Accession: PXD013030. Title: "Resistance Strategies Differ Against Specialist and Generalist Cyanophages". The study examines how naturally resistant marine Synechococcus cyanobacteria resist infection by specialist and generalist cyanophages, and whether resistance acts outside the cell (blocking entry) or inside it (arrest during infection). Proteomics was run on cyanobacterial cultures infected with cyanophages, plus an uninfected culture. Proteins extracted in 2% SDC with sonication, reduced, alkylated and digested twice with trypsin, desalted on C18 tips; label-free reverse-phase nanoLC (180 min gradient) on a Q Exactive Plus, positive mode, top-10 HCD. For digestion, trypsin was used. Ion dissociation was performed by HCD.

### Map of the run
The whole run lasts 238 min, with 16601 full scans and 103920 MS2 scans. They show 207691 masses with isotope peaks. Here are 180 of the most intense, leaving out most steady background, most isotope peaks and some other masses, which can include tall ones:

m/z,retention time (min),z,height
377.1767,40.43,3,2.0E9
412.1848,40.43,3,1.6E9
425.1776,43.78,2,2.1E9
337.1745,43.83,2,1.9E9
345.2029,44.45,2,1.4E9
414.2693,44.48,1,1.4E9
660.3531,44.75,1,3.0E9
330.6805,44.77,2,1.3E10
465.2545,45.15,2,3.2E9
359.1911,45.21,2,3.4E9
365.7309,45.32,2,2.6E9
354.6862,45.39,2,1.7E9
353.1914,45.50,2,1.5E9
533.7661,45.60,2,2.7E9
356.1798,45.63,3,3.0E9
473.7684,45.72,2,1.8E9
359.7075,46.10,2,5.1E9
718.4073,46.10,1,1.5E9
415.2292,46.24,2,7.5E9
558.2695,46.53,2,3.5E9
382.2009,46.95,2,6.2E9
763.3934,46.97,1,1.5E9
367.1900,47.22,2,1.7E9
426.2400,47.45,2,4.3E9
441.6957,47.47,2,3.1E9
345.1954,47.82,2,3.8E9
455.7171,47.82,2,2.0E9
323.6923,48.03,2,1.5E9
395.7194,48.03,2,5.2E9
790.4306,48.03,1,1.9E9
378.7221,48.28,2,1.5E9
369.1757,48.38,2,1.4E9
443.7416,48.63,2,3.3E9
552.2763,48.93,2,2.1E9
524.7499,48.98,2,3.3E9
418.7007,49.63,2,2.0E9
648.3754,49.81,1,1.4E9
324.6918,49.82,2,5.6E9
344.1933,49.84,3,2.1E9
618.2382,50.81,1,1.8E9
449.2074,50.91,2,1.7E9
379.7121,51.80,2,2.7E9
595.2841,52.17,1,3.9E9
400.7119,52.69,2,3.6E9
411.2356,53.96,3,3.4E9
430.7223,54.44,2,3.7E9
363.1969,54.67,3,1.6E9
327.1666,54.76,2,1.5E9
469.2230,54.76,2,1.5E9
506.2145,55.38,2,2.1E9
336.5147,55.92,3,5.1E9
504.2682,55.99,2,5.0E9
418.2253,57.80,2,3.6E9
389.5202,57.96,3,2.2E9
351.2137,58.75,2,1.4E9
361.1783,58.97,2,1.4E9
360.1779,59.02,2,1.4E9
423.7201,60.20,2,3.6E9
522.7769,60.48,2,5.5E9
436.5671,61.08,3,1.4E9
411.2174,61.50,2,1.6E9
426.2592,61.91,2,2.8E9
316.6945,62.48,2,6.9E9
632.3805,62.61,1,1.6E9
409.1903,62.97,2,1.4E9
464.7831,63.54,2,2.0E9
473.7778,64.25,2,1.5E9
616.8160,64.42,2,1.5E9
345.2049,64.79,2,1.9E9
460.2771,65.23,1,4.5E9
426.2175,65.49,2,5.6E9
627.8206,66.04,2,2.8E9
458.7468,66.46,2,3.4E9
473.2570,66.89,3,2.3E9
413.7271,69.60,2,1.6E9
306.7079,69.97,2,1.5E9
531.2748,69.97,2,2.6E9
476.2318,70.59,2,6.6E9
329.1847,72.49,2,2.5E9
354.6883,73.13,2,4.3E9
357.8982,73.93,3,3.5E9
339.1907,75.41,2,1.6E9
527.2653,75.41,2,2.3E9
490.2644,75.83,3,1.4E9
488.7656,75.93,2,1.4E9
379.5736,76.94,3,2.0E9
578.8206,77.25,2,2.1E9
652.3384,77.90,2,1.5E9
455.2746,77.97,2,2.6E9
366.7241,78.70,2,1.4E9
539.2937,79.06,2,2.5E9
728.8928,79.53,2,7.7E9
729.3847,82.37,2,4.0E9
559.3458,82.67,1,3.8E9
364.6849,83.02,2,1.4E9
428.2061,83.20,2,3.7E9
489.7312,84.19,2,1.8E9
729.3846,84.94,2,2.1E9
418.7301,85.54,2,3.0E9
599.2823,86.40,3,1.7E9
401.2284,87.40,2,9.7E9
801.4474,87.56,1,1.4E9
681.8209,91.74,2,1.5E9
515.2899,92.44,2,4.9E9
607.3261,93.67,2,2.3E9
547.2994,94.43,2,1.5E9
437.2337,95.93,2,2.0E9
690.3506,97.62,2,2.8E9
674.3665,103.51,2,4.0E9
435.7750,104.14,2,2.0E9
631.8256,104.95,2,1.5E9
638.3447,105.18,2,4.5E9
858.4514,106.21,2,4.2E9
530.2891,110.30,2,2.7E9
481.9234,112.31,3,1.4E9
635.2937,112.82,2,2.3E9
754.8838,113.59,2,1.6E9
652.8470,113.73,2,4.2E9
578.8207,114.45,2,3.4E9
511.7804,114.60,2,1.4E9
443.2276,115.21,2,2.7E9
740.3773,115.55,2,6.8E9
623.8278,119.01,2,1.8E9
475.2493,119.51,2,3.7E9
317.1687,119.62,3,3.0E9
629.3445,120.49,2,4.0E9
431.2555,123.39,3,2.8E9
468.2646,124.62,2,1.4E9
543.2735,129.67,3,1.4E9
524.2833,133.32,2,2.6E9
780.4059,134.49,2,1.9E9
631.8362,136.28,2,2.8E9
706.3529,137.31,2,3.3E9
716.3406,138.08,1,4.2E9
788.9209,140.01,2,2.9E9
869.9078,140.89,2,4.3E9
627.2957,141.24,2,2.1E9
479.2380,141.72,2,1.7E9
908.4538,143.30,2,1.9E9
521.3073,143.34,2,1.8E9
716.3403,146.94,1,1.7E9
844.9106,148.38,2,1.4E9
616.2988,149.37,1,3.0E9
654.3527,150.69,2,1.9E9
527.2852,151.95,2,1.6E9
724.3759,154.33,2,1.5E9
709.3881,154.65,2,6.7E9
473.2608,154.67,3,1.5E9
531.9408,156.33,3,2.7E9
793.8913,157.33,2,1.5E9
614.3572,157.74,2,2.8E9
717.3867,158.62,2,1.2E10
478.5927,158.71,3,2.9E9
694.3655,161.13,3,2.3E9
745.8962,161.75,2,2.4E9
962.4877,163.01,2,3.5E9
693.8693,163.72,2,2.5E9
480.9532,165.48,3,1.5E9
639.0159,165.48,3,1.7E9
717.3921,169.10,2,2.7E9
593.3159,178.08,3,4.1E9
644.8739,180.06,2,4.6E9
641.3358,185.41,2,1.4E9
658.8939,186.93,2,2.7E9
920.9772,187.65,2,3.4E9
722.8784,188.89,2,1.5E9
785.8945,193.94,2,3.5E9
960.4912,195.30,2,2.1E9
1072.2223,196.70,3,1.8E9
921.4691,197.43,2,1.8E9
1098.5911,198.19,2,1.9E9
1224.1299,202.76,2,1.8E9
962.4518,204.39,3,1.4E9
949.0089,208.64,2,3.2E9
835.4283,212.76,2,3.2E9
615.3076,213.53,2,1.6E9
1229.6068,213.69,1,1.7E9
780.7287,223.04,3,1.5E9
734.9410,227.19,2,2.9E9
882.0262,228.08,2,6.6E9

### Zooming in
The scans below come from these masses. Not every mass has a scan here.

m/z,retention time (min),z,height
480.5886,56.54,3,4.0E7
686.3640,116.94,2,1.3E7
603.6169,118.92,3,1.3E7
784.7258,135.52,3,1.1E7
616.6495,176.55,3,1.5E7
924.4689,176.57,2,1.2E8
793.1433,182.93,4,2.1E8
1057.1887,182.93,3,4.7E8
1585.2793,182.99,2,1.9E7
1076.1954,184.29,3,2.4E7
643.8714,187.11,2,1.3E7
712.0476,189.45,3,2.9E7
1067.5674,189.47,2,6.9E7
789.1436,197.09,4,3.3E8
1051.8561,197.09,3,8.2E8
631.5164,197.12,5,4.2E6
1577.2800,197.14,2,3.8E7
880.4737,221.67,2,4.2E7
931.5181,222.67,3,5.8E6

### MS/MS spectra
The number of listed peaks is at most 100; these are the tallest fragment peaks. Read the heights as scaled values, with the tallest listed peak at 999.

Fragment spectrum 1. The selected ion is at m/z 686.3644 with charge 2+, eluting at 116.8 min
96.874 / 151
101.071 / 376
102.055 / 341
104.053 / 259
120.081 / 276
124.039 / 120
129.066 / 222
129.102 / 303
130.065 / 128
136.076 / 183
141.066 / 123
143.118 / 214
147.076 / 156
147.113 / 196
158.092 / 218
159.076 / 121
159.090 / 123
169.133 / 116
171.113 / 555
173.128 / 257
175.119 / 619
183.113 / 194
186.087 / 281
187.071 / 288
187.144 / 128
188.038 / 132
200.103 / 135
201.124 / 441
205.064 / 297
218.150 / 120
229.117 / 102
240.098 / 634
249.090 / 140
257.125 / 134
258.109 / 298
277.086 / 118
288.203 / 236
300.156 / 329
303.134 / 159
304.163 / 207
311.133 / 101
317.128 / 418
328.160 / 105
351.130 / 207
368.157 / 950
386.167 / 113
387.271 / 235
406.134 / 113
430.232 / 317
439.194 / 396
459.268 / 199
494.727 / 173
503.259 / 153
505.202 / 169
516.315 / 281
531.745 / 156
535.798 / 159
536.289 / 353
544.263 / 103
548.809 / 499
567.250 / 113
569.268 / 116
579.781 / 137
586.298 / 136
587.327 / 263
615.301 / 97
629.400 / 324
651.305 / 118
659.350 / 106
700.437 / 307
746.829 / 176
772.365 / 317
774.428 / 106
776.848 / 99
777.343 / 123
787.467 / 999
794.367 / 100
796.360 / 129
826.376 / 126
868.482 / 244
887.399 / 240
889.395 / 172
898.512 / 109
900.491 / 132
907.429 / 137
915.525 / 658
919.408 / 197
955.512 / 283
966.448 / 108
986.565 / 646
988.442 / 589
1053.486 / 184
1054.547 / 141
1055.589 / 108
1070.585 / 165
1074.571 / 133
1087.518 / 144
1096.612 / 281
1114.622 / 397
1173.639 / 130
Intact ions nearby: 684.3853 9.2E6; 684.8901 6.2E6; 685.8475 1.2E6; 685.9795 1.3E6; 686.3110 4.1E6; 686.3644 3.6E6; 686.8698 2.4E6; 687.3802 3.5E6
Best hit: EQQAQSALEVIR (very strong, 99%)
Peaks accounted for: 101.071 = Q immonium; 102.055 = a1; 158.092 = y1-NH3; 175.119 = y1; 240.098 = b2-H2O; 258.109 = b2; 288.203 = y2; 328.160 = int(QQA); 368.157 = b3-H2O; 386.167 = b3; 387.271 = y3; 439.194 = b4-H2O; 516.315 = y4; 548.809 = y10-H2O^2; 567.250 = b5-H2O; 629.400 = y5; 700.437 = y6; 787.467 = y7; 915.525 = y8; 986.565 = y9; 1096.612 = y10-H2O; 1114.622 = y10

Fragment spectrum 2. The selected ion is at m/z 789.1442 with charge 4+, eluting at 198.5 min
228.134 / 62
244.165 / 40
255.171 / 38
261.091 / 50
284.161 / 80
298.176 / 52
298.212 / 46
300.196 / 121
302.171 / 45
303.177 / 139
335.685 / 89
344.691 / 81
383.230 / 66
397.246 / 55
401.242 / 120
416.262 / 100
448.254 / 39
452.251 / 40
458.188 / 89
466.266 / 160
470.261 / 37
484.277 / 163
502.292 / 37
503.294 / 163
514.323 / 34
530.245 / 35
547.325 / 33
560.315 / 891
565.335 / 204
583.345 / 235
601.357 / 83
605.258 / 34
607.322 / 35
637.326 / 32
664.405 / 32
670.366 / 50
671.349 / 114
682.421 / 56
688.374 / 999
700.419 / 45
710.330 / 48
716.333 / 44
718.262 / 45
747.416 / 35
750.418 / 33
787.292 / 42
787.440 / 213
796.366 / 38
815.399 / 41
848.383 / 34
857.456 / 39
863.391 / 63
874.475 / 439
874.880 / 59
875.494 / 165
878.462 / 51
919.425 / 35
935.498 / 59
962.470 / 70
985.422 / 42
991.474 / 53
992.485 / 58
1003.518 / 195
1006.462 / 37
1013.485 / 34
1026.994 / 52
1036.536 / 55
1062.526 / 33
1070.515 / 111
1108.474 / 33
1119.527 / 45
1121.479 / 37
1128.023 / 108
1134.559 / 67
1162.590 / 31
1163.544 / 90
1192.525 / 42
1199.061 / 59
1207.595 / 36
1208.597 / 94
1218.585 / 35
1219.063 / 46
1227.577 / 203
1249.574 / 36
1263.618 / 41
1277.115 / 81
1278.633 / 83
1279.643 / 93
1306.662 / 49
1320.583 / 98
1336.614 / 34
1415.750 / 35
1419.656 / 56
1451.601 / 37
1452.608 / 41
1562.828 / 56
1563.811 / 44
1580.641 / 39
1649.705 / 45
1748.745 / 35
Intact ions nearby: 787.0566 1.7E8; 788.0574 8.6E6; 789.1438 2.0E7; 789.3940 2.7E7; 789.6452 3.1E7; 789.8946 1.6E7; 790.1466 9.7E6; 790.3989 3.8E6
Best hit: SVITTVVGAADSASRFPSASDMESVQGSIQR (very strong, 99%)
Peaks accounted for: 228.134 = int(VQ); 261.091 = int(ME); 284.161 = int(TTV-H2O); 300.196 = b3; 302.171 = int(TTV); 303.177 = y2; 335.685 = y6-H2O^2; 344.691 = y6^2; 383.230 = b4-H2O; 401.242 = b4; 416.262 = y3; 458.188 = int(PSASD); 484.277 = b5-H2O; 502.292 = b5; 503.294 = y4; 560.315 = y5; 583.345 = b6-H2O; 601.357 = b6; 670.366 = y6-H2O; 671.349 = y6-NH3; 682.421 = b7-H2O; 688.374 = y6; 700.419 = b7; 787.440 = y7; 796.366 = y15^2; 857.456 = y8-NH3; 874.475 = y8; 991.474 = y18^2; 1003.518 = y9; 1026.994 = y19^2; 1070.515 = y20^2; 1128.023 = y21^2; 1134.559 = y10; 1163.544 = y22^2; 1199.061 = y23^2; 1219.063 = y24-NH3^2; 1227.577 = y24^2; 1277.115 = y25^2; 1336.614 = y12; 1415.750 = b15; 1562.828 = b16

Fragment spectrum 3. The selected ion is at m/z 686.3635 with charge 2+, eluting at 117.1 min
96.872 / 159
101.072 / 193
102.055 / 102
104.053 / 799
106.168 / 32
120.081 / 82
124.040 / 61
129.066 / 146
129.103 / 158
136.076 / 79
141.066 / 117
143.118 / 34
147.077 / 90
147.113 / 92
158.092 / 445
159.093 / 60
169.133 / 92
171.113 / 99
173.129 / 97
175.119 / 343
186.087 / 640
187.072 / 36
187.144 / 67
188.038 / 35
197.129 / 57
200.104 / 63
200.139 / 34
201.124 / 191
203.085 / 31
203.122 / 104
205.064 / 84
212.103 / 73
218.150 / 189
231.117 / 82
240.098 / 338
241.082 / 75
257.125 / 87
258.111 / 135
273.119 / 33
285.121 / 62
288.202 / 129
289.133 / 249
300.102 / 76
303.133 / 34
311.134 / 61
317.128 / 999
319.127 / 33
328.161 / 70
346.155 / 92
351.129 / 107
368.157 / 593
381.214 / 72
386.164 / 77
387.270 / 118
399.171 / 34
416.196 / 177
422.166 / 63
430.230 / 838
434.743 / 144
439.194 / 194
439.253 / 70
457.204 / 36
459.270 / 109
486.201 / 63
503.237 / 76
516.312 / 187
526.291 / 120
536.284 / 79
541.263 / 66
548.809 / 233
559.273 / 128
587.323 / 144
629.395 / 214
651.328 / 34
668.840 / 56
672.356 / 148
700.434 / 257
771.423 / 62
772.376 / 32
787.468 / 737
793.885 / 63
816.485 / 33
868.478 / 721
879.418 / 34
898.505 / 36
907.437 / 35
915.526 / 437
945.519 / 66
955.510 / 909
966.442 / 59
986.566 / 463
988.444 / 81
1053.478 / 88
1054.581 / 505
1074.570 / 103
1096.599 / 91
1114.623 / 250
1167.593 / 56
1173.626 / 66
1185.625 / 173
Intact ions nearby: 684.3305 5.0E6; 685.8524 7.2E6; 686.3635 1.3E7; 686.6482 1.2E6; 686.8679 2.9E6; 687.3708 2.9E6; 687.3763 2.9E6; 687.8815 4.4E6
The same precursor as scan 1 and at about the same time. Shared peaks include that scan's y3, y4, y5, y6, y7, y8, y9 and y10.
Best hit: EQQAQSALEVIR (very strong, 99%)
Peaks accounted for: 101.072 = Q immonium; 102.055 = a1; 158.092 = y1-NH3; 175.119 = y1; 240.098 = b2-H2O; 241.082 = b2-NH3; 258.111 = b2; 288.202 = y2; 328.161 = int(QQA); 368.157 = b3-H2O; 386.164 = b3; 387.270 = y3; 439.194 = b4-H2O; 457.204 = b4; 516.312 = y4; 548.809 = y10-H2O^2; 629.395 = y5; 700.434 = y6; 787.468 = y7; 898.505 = y8-NH3; 915.526 = y8; 986.566 = y9; 1096.599 = y10-H2O; 1114.623 = y10
Likely co-fragmented peptide: NAMVSPVLEPDAK/2 at m/z 685.85, with 147.113 = y1; 186.087 = b2; 218.150 = y2; 317.128 = b3; 416.196 = b4; 430.230 = y4; 559.273 = y5; 672.356 = y6; 771.423 = y7; 868.478 = y8; 955.510 = y9; 1054.581 = y10; 1185.625 = y11

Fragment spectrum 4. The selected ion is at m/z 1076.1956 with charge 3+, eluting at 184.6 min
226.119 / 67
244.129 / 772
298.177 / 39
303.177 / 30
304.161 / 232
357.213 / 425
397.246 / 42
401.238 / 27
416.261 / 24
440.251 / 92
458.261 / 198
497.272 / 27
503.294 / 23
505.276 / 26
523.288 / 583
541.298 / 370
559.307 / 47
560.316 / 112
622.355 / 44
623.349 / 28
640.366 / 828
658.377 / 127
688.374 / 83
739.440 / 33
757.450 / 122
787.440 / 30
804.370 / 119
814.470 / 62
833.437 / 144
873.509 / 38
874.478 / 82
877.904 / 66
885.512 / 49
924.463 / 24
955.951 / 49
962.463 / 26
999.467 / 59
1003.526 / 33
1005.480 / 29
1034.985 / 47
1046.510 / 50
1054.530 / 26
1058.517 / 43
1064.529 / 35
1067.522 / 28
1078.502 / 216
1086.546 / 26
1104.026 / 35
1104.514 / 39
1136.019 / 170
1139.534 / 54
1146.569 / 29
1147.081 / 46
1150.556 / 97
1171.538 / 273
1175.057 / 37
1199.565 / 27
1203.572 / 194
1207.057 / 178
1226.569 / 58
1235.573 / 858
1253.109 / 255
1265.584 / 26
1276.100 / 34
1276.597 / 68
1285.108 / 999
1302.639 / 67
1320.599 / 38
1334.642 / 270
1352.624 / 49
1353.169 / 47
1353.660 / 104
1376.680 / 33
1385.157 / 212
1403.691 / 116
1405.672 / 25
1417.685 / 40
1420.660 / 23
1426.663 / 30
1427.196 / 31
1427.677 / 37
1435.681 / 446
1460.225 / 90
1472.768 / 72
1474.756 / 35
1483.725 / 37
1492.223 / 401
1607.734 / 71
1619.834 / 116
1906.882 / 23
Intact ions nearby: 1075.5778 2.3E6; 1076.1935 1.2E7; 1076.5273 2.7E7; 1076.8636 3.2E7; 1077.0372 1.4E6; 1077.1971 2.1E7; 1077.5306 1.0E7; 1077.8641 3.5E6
Against scan 2, this peptide measures about 73.02 Da heavier. Shared peaks include scan 2's y2, y3, y4, y5, y6, y7, y8 and y9. Moved by the same mass, divided by the ion's charge: that scan's y23^2 to 1235.573 (y24^2 here).
Best hit: (+57.02)-SVITTVVGAADSASRFPSASDM(+15.99)ESVQGSIQR (moderate, 75%); or something unlisted (very weak, 25%)
Peaks accounted for: 226.119 = b2-H2O; 244.129 = b2; 303.177 = y2; 357.213 = b3; 401.238 = int(TTVV); 416.261 = y3; 440.251 = b4-H2O; 458.261 = b4; 503.294 = y4; 541.298 = b5-H2O; 559.307 = b5; 560.316 = y5; 640.366 = b6-H2O; 658.377 = b6; 688.374 = y6; 739.440 = b7-H2O; 757.450 = b7; 787.440 = y7; 804.370 = y15^2; 814.470 = b8; 874.478 = y8; 877.904 = y16^2; 885.512 = b9; 955.951 = y17^2; 999.467 = y18^2; 1003.526 = y9; 1034.985 = y19^2; 1046.510 = y20-CH4SO^2; 1078.502 = y20^2; 1104.026 = b22-NH3^2; 1136.019 = y21^2; 1139.534 = y22-CH4SO^2; 1150.556 = y10; 1171.538 = y22^2; 1175.057 = y23-CH4SO^2; 1203.572 = y24-CH4SO^2; 1207.057 = y23^2; 1226.569 = y24-H2O^2; 1235.573 = y24^2; 1253.109 = y25-CH4SO^2; 1265.584 = y11; 1276.100 = y25-H2O^2; 1276.597 = y25-NH3^2; 1285.108 = y25^2; 1302.639 = y26-CH4SO^2; 1334.642 = y26^2; 1352.624 = y12; 1353.169 = y27-CH4SO^2; 1353.660 = y27-CH4SO^2 isotope; 1385.157 = y27^2; 1403.691 = y28-CH4SO^2; 1426.663 = y28-H2O^2; 1435.681 = y28^2; 1460.225 = y29-CH4SO^2; 1472.768 = b15; 1483.725 = y29-NH3^2; 1492.223 = y29^2; 1607.734 = y15; 1619.834 = b16

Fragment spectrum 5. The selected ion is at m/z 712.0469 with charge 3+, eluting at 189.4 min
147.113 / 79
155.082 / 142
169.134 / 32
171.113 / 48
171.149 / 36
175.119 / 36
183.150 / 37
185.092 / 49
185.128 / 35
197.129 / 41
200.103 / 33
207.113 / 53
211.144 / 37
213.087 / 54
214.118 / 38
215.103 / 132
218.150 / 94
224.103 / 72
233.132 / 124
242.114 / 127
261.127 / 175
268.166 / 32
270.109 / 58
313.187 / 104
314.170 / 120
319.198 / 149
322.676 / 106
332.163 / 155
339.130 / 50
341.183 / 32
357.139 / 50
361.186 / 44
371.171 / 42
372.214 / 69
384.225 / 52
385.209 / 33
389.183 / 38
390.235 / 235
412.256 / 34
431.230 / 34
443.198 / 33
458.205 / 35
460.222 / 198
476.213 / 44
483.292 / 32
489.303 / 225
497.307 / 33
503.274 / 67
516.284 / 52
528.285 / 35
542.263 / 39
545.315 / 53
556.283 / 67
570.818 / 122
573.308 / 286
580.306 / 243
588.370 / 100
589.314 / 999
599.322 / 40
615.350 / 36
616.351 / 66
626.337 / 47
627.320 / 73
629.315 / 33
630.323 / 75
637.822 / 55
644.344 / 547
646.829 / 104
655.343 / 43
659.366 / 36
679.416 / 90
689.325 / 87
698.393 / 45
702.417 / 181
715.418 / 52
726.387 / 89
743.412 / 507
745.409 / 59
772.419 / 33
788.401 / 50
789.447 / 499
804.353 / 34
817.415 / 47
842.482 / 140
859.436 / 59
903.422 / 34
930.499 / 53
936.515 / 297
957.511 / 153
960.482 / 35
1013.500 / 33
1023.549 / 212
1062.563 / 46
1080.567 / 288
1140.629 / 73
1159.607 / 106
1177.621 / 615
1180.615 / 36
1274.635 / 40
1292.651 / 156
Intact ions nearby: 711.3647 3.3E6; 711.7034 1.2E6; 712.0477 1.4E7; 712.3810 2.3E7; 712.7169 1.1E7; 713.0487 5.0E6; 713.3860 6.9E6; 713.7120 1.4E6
Best hit: M(+15.99)LAQLAVVDPGSFSNVVATAK (very strong, 99%)
Peaks accounted for: 147.113 = y1; 155.082 = int(PG); 171.113 = int(AV); 185.092 = int(DP-CO); 185.128 = int(LA); 197.129 = b2-CH4SO; 200.103 = int(AQ); 213.087 = int(DP); 214.118 = int(NV); 215.103 = int(VD); 218.150 = y2; 224.103 = int(PGS-H2O); 233.132 = a2; 242.114 = int(PGS); 261.127 = b2; 268.166 = b3-CH4SO; 270.109 = int(DPG); 313.187 = int(LAQ); 314.170 = int(VVD); 319.198 = y3; 332.163 = b3; 357.139 = int(DPGS); 384.225 = int(AQLA); 385.209 = int(AVVD); 389.183 = int(PGSF); 390.235 = y4; 412.256 = int(QLAV); 443.198 = b4-NH3; 460.222 = b4; 476.213 = int(PGSFS); 489.303 = y5; 503.274 = y10-H2O^2; 545.315 = a5; 556.283 = b5-NH3; 573.308 = b5; 580.306 = y12-H2O^2; 588.370 = y6; 589.314 = y12^2; 616.351 = a6; 626.337 = b6-H2O; 627.320 = b6-NH3; 637.822 = y13-H2O^2; 644.344 = b6; 646.829 = y13^2; 679.416 = b7-CH4SO; 702.417 = y7; 715.418 = a7; 726.387 = b7-NH3; 743.412 = b7; 772.419 = y8-NH3; 789.447 = y8; 842.482 = b8; 936.515 = y9; 957.511 = b9; 1023.549 = y10; 1062.563 = y11-H2O; 1080.567 = y11; 1159.607 = y12-H2O; 1177.621 = y12; 1274.635 = y13-H2O; 1292.651 = y13

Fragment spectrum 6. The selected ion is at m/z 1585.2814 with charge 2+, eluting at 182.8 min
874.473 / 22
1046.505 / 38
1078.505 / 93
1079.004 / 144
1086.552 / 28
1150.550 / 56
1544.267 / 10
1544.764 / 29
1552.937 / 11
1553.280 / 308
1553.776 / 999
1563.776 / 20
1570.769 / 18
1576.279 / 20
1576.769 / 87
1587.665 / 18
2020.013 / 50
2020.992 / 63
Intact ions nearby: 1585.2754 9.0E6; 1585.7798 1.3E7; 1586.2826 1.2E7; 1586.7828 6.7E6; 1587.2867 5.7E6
Relative to scan 2, this peptide measures about 16.00 Da heavier. Shared peaks include scan 2's y8. Moved by the same mass, divided by the ion's charge: scan 2's y10 to 1150.550, y20^2 to 1078.505.
Best hit: SVITTVVGAADSASRFPSASDM(+15.99)ESVQGSIQR (weak, 60%); or something unlisted (weak, 40%)
Peaks accounted for: 874.473 = y8; 1046.505 = y20-CH4SO^2; 1078.505 = y20^2; 1079.004 = y20^2 isotope; 1086.552 = y10-CH4SO; 1150.550 = y10; 1553.280 = precursor-CH4SO^2; 1553.776 = precursor-CH4SO^2 isotope; 1576.279 = precursor-H2O^2; 1576.769 = precursor-NH3^2; 2020.013 = b21

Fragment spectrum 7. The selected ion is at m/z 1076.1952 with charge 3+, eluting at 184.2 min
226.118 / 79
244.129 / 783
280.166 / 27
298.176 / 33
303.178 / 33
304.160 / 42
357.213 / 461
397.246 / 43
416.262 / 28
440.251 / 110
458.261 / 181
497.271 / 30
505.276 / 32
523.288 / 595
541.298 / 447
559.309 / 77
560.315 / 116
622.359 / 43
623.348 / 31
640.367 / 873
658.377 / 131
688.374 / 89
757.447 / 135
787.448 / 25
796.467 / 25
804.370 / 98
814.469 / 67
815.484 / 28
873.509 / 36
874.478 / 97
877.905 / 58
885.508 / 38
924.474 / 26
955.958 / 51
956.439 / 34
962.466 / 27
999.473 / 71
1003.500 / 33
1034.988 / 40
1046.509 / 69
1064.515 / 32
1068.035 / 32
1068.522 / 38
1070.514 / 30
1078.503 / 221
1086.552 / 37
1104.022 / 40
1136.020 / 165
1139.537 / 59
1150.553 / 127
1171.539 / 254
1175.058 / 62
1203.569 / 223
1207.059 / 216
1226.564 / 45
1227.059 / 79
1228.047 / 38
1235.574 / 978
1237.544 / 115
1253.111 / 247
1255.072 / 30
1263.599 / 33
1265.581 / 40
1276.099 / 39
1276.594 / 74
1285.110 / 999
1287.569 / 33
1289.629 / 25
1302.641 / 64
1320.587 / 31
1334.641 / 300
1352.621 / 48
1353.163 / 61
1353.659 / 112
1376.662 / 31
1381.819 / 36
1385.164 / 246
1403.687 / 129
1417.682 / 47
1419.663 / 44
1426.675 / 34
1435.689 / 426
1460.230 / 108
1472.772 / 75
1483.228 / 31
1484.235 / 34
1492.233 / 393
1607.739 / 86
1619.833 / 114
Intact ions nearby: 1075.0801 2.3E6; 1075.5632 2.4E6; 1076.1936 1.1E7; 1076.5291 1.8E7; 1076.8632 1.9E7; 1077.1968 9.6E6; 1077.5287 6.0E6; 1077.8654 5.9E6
Relative to scan 2, the neutral mass is about 73.02 Da heavier. Recurring here: scan 2's y2, y3, y5, y6, y7 and y8. Shifted by that mass, divided by the ion's charge: that scan's y23^2 to 1235.574 (y24^2 here).
Best hit: (+57.02)-SVITTVVGAADSASRFPSASDM(+15.99)ESVQGSIQR (moderate, 75%); or something unlisted (very weak, 25%)
Peaks accounted for: 226.118 = b2-H2O; 244.129 = b2; 303.178 = y2; 357.213 = b3; 416.262 = y3; 440.251 = b4-H2O; 458.261 = b4; 541.298 = b5-H2O; 559.309 = b5; 560.315 = y5; 640.367 = b6-H2O; 658.377 = b6; 688.374 = y6; 757.447 = b7; 787.448 = y7; 796.467 = b8-H2O; 804.370 = y15^2; 814.469 = b8; 874.478 = y8; 877.905 = y16^2; 885.508 = b9; 955.958 = y17^2; 999.473 = y18^2; 1034.988 = y19^2; 1046.509 = y20-CH4SO^2; 1070.514 = precursor-NH3^3; 1078.503 = y20^2; 1086.552 = y10-CH4SO; 1104.022 = b22-NH3^2; 1136.020 = y21^2; 1139.537 = y22-CH4SO^2; 1150.553 = y10; 1171.539 = y22^2; 1175.058 = y23-CH4SO^2; 1203.569 = y24-CH4SO^2; 1207.059 = y23^2; 1226.564 = y24-H2O^2; 1227.059 = y24-NH3^2; 1235.574 = y24^2; 1253.111 = y25-CH4SO^2; 1265.581 = y11; 1276.099 = y25-H2O^2; 1276.594 = y25-NH3^2; 1285.110 = y25^2; 1302.641 = y26-CH4SO^2; 1334.641 = y26^2; 1352.621 = y12; 1353.163 = y27-CH4SO^2; 1353.659 = y27-CH4SO^2 isotope; 1376.662 = y27-NH3^2; 1385.164 = y27^2; 1403.687 = y28-CH4SO^2; 1426.675 = y28-H2O^2; 1435.689 = y28^2; 1460.230 = y29-CH4SO^2; 1472.772 = b15; 1483.228 = y29-H2O^2; 1492.233 = y29^2; 1607.739 = y15; 1619.833 = b16

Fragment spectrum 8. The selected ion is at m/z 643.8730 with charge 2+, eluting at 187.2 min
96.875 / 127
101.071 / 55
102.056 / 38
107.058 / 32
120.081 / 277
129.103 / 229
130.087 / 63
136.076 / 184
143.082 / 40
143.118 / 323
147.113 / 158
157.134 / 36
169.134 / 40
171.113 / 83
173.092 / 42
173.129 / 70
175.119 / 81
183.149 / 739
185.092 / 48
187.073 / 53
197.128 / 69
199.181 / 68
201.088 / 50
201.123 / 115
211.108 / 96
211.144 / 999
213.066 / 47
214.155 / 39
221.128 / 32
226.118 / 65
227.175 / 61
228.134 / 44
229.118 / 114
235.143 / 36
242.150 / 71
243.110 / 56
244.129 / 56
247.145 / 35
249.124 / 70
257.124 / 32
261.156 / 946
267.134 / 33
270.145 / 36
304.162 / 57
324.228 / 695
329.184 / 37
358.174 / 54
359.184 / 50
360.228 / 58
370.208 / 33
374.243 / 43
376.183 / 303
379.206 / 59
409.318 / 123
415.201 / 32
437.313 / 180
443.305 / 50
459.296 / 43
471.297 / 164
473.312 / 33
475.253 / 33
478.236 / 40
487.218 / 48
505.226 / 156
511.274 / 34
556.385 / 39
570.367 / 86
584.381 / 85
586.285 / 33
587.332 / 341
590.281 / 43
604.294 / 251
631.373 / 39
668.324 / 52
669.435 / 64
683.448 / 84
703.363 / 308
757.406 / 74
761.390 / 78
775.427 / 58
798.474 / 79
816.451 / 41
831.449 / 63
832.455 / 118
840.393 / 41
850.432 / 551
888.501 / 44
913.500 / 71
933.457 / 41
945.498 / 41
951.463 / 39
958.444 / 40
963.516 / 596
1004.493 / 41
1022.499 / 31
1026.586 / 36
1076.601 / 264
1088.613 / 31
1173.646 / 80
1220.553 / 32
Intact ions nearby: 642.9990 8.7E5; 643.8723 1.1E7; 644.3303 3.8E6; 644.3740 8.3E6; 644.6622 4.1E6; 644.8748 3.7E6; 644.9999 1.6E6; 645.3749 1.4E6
Best hit: LPILFVVEN(+0.98)NK (very strong, 99%)
Peaks accounted for: 102.056 = E immonium; 120.081 = F immonium; 129.103 = y1-H2O; 130.087 = y1-NH3; 147.113 = y1; 183.149 = a2; 199.181 = int(IL-CO); 201.123 = int(VE-CO); 211.108 = int(VE-H2O); 211.144 = b2; 227.175 = int(IL); 229.118 = int(VE); 244.129 = y2-NH3; 247.145 = int(FV); 261.156 = y2; 324.228 = b3; 358.174 = y3-H2O; 360.228 = int(LFV); 374.243 = int(ILF); 376.183 = y3; 409.318 = a4; 437.313 = b4; 459.296 = int(LFVV); 471.297 = int(PILF); 473.312 = int(ILFV); 475.253 = int(FVVE); 487.218 = y4-H2O; 505.226 = y4; 556.385 = a5; 570.367 = int(PILFV); 584.381 = b5; 586.285 = y5-H2O; 587.332 = y10^2; 604.294 = y5; 669.435 = int(PILFVV); 683.448 = b6; 703.363 = y6; 850.432 = y7; 945.498 = y8-H2O; 963.516 = y8; 1026.586 = b9; 1076.601 = y9; 1173.646 = y10

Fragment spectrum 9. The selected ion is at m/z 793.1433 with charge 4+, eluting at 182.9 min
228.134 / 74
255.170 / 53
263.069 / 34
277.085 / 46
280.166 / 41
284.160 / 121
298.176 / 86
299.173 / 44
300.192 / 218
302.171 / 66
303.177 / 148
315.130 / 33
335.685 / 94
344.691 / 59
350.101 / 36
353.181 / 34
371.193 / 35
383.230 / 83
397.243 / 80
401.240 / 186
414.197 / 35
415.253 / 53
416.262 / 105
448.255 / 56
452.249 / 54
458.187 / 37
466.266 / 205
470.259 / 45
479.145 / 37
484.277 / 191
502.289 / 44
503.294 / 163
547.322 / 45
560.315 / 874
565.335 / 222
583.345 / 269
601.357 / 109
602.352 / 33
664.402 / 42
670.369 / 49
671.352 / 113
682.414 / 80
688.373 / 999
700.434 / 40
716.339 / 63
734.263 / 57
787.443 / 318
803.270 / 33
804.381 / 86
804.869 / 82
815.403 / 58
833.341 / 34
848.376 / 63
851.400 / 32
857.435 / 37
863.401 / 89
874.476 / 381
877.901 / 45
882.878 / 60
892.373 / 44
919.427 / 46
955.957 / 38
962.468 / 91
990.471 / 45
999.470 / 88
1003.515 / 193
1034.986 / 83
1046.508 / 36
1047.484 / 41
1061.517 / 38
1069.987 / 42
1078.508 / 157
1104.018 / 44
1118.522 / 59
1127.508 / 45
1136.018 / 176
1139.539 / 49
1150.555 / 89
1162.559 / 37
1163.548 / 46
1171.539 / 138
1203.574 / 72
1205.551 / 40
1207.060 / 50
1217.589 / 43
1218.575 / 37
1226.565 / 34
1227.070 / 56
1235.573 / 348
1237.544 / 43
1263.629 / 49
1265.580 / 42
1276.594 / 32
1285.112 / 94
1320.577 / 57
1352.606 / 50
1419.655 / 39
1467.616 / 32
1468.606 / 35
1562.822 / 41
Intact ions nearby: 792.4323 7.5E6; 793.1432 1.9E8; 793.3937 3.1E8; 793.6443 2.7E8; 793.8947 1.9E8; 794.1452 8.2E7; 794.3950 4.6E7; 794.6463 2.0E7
Compared with scan 2, this peptide measures about 16.00 Da heavier. The peaks in common include that scan's y3, y4, y5, y6, y6^2, y7, y8 and y9. Shifted by that mass, divided by the ion's charge: that scan's y10 to 1150.555, y12 to 1352.606, y18^2 to 999.470, y19^2 to 1034.986, y20^2 to 1078.508.
Best hit: SVITTVVGAADSASRFPSASDM(+15.99)ESVQGSIQR (very strong, 99%)
Peaks accounted for: 228.134 = int(VQ); 263.069 = int(DM(+15.99)); 277.085 = int(M(+15.99)E); 284.160 = int(TTV-H2O); 299.173 = int(VGAA); 300.192 = b3; 302.171 = int(TTV); 303.177 = y2; 315.130 = int(GAAD); 335.685 = y6-H2O^2; 344.691 = y6^2; 350.101 = int(SDM(+15.99)); 383.230 = b4-H2O; 401.240 = b4; 415.253 = int(VITT); 416.262 = y3; 458.187 = int(PSASD); 479.145 = int(SDM(+15.99)E); 484.277 = b5-H2O; 502.289 = b5; 503.294 = y4; 560.315 = y5; 583.345 = b6-H2O; 601.357 = b6; 670.369 = y6-H2O; 671.352 = y6-NH3; 682.414 = b7-H2O; 688.373 = y6; 787.443 = y7; 874.476 = y8; 877.901 = y16^2; 955.957 = y17^2; 990.471 = y18-H2O^2; 999.470 = y18^2; 1003.515 = y9; 1034.986 = y19^2; 1046.508 = y20-CH4SO^2; 1069.987 = y20-NH3^2; 1078.508 = y20^2; 1104.018 = y21-CH4SO^2; 1127.508 = y21-NH3^2; 1136.018 = y21^2; 1139.539 = b23-H2O^2; 1150.555 = y10; 1171.539 = y22^2; 1203.574 = y24-CH4SO^2; 1207.060 = y23^2; 1226.565 = y24-H2O^2; 1227.070 = y24-H2O^2 isotope; 1235.573 = y24^2; 1265.580 = y11; 1276.594 = y25-NH3^2; 1285.112 = y25^2; 1352.606 = y12; 1562.822 = b16

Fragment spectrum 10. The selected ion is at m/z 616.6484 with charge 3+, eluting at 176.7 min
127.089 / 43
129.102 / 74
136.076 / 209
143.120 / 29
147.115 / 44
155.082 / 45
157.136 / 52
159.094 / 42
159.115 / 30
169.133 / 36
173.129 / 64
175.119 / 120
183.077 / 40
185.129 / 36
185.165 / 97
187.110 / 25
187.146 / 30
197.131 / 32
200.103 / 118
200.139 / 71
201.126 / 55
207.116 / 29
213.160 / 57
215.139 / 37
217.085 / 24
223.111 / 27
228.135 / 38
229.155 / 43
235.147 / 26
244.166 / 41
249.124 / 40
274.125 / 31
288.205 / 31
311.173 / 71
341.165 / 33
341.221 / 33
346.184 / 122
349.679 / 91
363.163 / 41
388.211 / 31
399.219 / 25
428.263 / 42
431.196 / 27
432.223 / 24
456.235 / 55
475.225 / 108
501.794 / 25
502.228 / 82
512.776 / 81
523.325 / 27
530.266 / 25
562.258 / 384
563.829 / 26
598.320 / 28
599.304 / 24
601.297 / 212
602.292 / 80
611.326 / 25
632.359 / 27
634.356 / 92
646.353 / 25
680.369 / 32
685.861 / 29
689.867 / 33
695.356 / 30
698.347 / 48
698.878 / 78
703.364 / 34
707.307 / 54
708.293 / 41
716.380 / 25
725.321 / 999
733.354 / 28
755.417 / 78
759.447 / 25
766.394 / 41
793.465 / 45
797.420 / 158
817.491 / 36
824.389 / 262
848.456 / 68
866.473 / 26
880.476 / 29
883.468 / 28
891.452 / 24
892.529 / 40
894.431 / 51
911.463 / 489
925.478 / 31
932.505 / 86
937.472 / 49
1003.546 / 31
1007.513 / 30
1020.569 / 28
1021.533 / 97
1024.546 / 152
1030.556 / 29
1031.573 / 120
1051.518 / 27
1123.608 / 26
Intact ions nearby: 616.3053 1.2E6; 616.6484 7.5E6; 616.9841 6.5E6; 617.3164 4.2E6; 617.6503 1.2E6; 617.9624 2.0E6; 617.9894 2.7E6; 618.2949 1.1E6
Best hit: VPGFEAPVNLVYSEGNR (very strong, 98%)
Peaks accounted for: 136.076 = Y immonium; 155.082 = int(PG); 169.133 = a2; 175.119 = y1; 185.165 = int(LV-CO); 197.131 = b2; 200.139 = int(NL-CO); 213.160 = int(LV); 228.135 = int(NL); 311.173 = int(PVN); 346.184 = y3; 363.163 = y6^2; 475.225 = y4; 502.228 = int(PGFEA); 523.325 = int(PVNLV); 530.266 = b5; 562.258 = y5; 601.297 = b6; 698.347 = b7; 707.307 = y6-H2O; 708.293 = y6-NH3; 725.321 = y6; 797.420 = b8; 824.389 = y7; 883.468 = a9; 894.431 = b9-NH3; 911.463 = b9; 937.472 = y8; 1007.513 = b10-NH3; 1024.546 = b10; 1051.518 = y9; 1123.608 = b11

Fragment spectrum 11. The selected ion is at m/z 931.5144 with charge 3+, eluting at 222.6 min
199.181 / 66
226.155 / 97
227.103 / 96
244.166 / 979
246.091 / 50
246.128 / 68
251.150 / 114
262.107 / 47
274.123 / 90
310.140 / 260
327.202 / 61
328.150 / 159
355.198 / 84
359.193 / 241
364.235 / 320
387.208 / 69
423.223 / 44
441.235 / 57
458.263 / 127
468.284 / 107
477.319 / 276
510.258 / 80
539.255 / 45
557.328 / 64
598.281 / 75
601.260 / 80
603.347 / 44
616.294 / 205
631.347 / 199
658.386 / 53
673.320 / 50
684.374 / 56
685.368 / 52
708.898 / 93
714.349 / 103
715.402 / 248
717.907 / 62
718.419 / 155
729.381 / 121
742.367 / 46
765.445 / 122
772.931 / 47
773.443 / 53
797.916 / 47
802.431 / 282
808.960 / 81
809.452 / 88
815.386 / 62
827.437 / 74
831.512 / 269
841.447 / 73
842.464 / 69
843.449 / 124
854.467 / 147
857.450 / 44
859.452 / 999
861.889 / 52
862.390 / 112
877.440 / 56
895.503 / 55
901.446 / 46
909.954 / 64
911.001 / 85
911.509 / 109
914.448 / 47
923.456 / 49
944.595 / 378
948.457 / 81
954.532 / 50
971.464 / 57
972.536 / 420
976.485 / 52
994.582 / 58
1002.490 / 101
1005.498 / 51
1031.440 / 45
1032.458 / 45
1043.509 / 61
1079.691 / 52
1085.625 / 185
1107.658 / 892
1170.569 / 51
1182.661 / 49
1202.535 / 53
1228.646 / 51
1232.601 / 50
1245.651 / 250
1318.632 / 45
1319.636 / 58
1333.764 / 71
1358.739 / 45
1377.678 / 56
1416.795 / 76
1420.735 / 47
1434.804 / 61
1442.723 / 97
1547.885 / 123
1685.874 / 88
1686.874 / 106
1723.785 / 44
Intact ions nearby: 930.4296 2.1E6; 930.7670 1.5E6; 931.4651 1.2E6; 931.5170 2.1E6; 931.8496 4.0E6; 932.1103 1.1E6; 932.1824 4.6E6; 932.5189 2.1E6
Best hit: LHLIPSGILYPETIC(+57.02)LIGSGTVVDPK (very strong, 99%)
Peaks accounted for: 226.155 = y2-H2O; 227.103 = int(PE); 244.166 = y2; 246.128 = int(IC(+57.02)-CO); 251.150 = b2; 274.123 = int(IC(+57.02)); 310.140 = int(PET-H2O); 328.150 = int(PET); 355.198 = int(IPSG); 359.193 = y3; 364.235 = b3; 387.208 = int(IC(+57.02)L); 441.235 = y4-NH3; 458.263 = y4; 468.284 = int(PSGIL); 477.319 = b4; 557.328 = y5; 631.347 = int(PSGILY); 658.386 = y6; 708.898 = b13-H2O^2; 714.349 = int(PETIC(+57.02)L); 715.402 = y7; 717.907 = b13^2; 718.419 = b7; 765.445 = b14-H2O^2; 802.431 = y8; 831.512 = b8; 841.447 = y9-H2O; 843.449 = y16^2; 854.467 = b15^2; 859.452 = y9; 911.001 = b16^2; 911.509 = b16^2 isotope; 944.595 = b9; 954.532 = y10-H2O; 972.536 = y10; 1085.625 = y11; 1107.658 = b10; 1245.651 = y12; 1333.764 = b12; 1358.739 = y13; 1416.795 = b13-H2O; 1434.804 = b13; 1547.885 = b14; 1685.874 = y16; 1686.874 = y16 isotope

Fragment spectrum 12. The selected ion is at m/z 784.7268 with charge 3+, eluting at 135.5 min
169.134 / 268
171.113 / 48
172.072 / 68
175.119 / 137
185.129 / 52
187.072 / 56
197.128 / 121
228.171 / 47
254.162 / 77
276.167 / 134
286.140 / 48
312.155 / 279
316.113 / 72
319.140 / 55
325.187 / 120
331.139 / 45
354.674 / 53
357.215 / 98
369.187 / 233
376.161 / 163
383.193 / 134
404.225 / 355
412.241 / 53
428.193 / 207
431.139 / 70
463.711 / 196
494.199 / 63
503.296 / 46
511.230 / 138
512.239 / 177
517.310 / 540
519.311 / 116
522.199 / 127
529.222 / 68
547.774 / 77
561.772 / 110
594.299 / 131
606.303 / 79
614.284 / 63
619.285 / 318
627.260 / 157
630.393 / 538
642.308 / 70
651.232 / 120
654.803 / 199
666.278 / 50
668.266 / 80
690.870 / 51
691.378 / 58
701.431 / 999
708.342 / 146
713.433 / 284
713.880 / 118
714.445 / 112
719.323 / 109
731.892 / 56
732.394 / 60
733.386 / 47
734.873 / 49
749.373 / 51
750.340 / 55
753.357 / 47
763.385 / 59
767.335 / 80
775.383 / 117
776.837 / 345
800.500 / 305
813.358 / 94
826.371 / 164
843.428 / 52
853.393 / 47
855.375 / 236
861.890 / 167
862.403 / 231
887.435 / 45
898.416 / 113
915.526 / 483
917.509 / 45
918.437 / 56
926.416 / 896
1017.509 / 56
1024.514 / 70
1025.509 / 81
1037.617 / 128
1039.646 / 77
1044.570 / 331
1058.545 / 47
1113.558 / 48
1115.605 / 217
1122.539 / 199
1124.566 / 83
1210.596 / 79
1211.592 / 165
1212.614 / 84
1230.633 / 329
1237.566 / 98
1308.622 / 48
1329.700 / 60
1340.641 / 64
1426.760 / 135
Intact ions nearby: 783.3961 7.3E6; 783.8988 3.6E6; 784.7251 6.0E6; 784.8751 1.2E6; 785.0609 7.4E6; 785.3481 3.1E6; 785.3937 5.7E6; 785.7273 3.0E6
Best hit: RPDPQGGM(+15.99)APVDAEDVALIQTR (very strong, 99%)
Peaks accounted for: 169.134 = int(PV-CO); 171.113 = int(VA); 175.119 = y1; 185.129 = int(AL); 187.072 = int(DA); 197.128 = int(PV); 254.162 = b2; 276.167 = y2; 286.140 = int(VDA); 312.155 = int(PVD); 316.113 = int(DAE); 354.674 = b7^2; 369.187 = b3; 383.193 = int(APVD); 404.225 = y3; 428.193 = b8^2; 431.139 = int(DAED); 463.711 = b9^2; 512.239 = b10^2; 517.310 = y4; 561.772 = b11^2; 594.299 = b5; 619.285 = b12^2; 627.260 = int(PVDAED); 630.393 = y5; 654.803 = b13^2; 701.431 = y6; 708.342 = b7; 713.880 = y13^2; 719.323 = b14^2; 776.837 = b15^2; 800.500 = y7; 826.371 = b16^2; 855.375 = b8; 861.890 = b17^2; 898.416 = a9; 915.526 = y8; 918.437 = b18^2; 926.416 = b9; 1044.570 = y9; 1058.545 = b11-CH4SO; 1115.605 = y10; 1122.539 = b11; 1212.614 = y11-H2O; 1230.633 = y11; 1237.566 = b12; 1329.700 = y12; 1426.760 = y13

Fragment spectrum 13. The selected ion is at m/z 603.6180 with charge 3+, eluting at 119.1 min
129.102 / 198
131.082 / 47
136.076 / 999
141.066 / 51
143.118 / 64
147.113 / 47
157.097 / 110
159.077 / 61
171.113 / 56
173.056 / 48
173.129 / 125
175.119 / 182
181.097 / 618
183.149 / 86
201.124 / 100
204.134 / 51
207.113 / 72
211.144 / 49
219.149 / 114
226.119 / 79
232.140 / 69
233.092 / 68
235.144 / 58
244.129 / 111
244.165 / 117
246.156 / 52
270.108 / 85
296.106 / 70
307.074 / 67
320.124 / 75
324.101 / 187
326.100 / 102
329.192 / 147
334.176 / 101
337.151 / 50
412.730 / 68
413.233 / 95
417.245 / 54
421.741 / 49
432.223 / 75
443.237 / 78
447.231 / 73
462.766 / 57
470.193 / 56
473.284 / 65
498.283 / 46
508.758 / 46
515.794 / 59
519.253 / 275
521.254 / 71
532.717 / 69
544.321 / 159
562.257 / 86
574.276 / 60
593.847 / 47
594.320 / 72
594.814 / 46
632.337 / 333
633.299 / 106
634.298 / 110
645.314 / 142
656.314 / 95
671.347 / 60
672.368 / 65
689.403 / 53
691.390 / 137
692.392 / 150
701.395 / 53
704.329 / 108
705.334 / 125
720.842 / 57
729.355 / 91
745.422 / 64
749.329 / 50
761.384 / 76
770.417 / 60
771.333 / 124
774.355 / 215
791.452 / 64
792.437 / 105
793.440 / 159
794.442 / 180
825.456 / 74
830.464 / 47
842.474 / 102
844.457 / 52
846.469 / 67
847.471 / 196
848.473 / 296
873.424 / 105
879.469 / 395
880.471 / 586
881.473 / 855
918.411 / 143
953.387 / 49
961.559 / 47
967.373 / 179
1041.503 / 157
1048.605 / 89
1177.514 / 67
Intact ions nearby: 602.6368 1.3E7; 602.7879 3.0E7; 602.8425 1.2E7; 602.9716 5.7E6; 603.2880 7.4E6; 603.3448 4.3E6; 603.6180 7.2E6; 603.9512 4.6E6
Best hit: DGDGSDRTYPILSAEGR (very strong, 99%)
Peaks accounted for: 136.076 = Y immonium; 173.056 = b2; 175.119 = y1; 181.097 = y3^2; 232.140 = y2; 421.741 = y8^2; 432.223 = y4; 519.253 = y5; 532.717 = b10^2; 632.337 = y6; 745.422 = y7; 761.384 = y14^2; 842.474 = y8; 967.373 = b9; 1177.514 = b11

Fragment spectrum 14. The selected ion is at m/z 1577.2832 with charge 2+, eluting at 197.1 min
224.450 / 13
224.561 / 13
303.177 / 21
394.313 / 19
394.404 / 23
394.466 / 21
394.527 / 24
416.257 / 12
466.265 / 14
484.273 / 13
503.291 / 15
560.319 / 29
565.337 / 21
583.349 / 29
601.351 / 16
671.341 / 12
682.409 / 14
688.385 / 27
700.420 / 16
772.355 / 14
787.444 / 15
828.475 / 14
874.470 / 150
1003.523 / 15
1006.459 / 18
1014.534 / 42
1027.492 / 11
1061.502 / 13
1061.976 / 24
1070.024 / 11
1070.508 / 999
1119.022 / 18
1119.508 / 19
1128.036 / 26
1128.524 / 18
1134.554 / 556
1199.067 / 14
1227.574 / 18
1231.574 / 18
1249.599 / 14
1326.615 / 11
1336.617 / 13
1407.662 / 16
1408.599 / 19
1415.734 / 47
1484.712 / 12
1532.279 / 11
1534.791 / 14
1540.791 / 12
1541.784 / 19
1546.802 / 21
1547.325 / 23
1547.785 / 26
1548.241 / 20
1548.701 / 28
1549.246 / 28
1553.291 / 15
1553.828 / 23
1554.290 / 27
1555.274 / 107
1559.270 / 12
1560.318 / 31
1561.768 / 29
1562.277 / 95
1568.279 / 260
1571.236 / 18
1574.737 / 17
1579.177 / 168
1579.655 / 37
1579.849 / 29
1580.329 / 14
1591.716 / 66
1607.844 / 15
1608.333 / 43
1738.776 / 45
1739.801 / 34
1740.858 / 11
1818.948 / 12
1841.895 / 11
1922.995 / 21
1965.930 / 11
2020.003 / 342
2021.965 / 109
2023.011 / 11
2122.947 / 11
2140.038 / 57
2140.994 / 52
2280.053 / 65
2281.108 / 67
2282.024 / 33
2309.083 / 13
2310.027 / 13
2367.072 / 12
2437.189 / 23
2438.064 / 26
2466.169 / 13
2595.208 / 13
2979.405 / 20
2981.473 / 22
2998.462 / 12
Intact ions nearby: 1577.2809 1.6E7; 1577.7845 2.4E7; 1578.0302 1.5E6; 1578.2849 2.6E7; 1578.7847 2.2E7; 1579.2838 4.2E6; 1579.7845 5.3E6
Same neutral mass as scan 2, in a different charge state. Recurring here: scan 2's y8, y9, y10, y12, y20^2, y21^2, y23^2 and y24^2.
Best hit: SVITTVVGAADSASRFPSASDMESVQGSIQR (very strong, 99%)
Peaks accounted for: 303.177 = y2; 416.257 = y3; 484.273 = b5-H2O; 503.291 = y4; 560.319 = y5; 583.349 = b6-H2O; 601.351 = b6; 671.341 = y6-NH3; 682.409 = b7-H2O; 688.385 = y6; 700.420 = b7; 787.444 = y7; 828.475 = b9; 874.470 = y8; 1003.523 = y9; 1014.534 = b11; 1061.502 = y20-H2O^2; 1061.976 = y20-NH3^2; 1070.508 = y20^2; 1119.022 = y21-H2O^2; 1119.508 = y21-NH3^2; 1128.036 = y21^2; 1134.554 = y10; 1199.067 = y23^2; 1227.574 = y24^2; 1231.574 = y11-H2O; 1249.599 = y11; 1326.615 = y26^2; 1336.617 = y12; 1407.662 = y13; 1415.734 = b15; 1568.279 = precursor-H2O^2; 1574.737 = y15-NH3; 1591.716 = y15; 1738.776 = y16; 2020.003 = b21; 2122.947 = y20-NH3; 2140.038 = y20; 2280.053 = b23; 2309.083 = y22-NH3; 2367.072 = b24; 2466.169 = b25; 2979.405 = b30

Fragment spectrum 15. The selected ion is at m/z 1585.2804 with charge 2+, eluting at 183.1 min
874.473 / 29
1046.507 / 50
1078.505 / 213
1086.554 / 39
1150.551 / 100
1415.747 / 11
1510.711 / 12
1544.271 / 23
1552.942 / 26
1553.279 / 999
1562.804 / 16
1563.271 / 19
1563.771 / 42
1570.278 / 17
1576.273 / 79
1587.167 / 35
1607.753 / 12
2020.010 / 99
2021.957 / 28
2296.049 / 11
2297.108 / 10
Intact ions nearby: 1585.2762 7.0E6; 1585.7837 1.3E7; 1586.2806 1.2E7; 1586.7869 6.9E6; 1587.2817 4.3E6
The same neutral mass as scan 9, in a different charge state and at about the same time. Recurring here: scan 9's b16, y8, y10 and y20^2.
Best hit: SVITTVVGAADSASRFPSASDM(+15.99)ESVQGSIQR (weak, 60%); or something unlisted (weak, 40%)
Peaks accounted for: 874.473 = y8; 1046.507 = y20-CH4SO^2; 1078.505 = y20^2; 1086.554 = y10-CH4SO; 1150.551 = y10; 1415.747 = b15; 1553.279 = precursor-CH4SO^2; 1562.804 = b16; 1576.273 = precursor-H2O^2; 1607.753 = y15; 2020.010 = b21; 2296.049 = b23

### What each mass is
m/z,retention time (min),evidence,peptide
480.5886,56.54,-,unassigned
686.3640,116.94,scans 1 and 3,EQQAQSALEVIR
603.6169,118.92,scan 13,DGDGSDRTYPILSAEGR
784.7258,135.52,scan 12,RPDPQGGM(+15.99)APVDAEDVALIQTR
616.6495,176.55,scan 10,VPGFEAPVNLVYSEGNR
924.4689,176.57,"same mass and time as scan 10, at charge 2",VPGFEAPVNLVYSEGNR
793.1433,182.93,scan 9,SVITTVVGAADSASRFPSASDM(+15.99)ESVQGSIQR
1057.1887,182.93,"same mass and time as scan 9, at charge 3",SVITTVVGAADSASRFPSASDM(+15.99)ESVQGSIQR
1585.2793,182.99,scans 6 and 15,SVITTVVGAADSASRFPSASDM(+15.99)ESVQGSIQR (uncertain)
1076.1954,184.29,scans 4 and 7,(+57.02)-SVITTVVGAADSASRFPSASDM(+15.99)ESVQGSIQR (uncertain)
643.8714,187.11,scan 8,LPILFVVEN(+0.98)NK
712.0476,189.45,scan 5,M(+15.99)LAQLAVVDPGSFSNVVATAK
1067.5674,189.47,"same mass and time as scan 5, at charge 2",M(+15.99)LAQLAVVDPGSFSNVVATAK
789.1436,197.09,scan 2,SVITTVVGAADSASRFPSASDMESVQGSIQR
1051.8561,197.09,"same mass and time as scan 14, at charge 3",SVITTVVGAADSASRFPSASDMESVQGSIQR
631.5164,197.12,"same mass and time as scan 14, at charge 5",SVITTVVGAADSASRFPSASDMESVQGSIQR
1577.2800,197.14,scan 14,SVITTVVGAADSASRFPSASDMESVQGSIQR
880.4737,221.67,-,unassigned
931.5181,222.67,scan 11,LHLIPSGILYPETIC(+57.02)LIGSGTVVDPK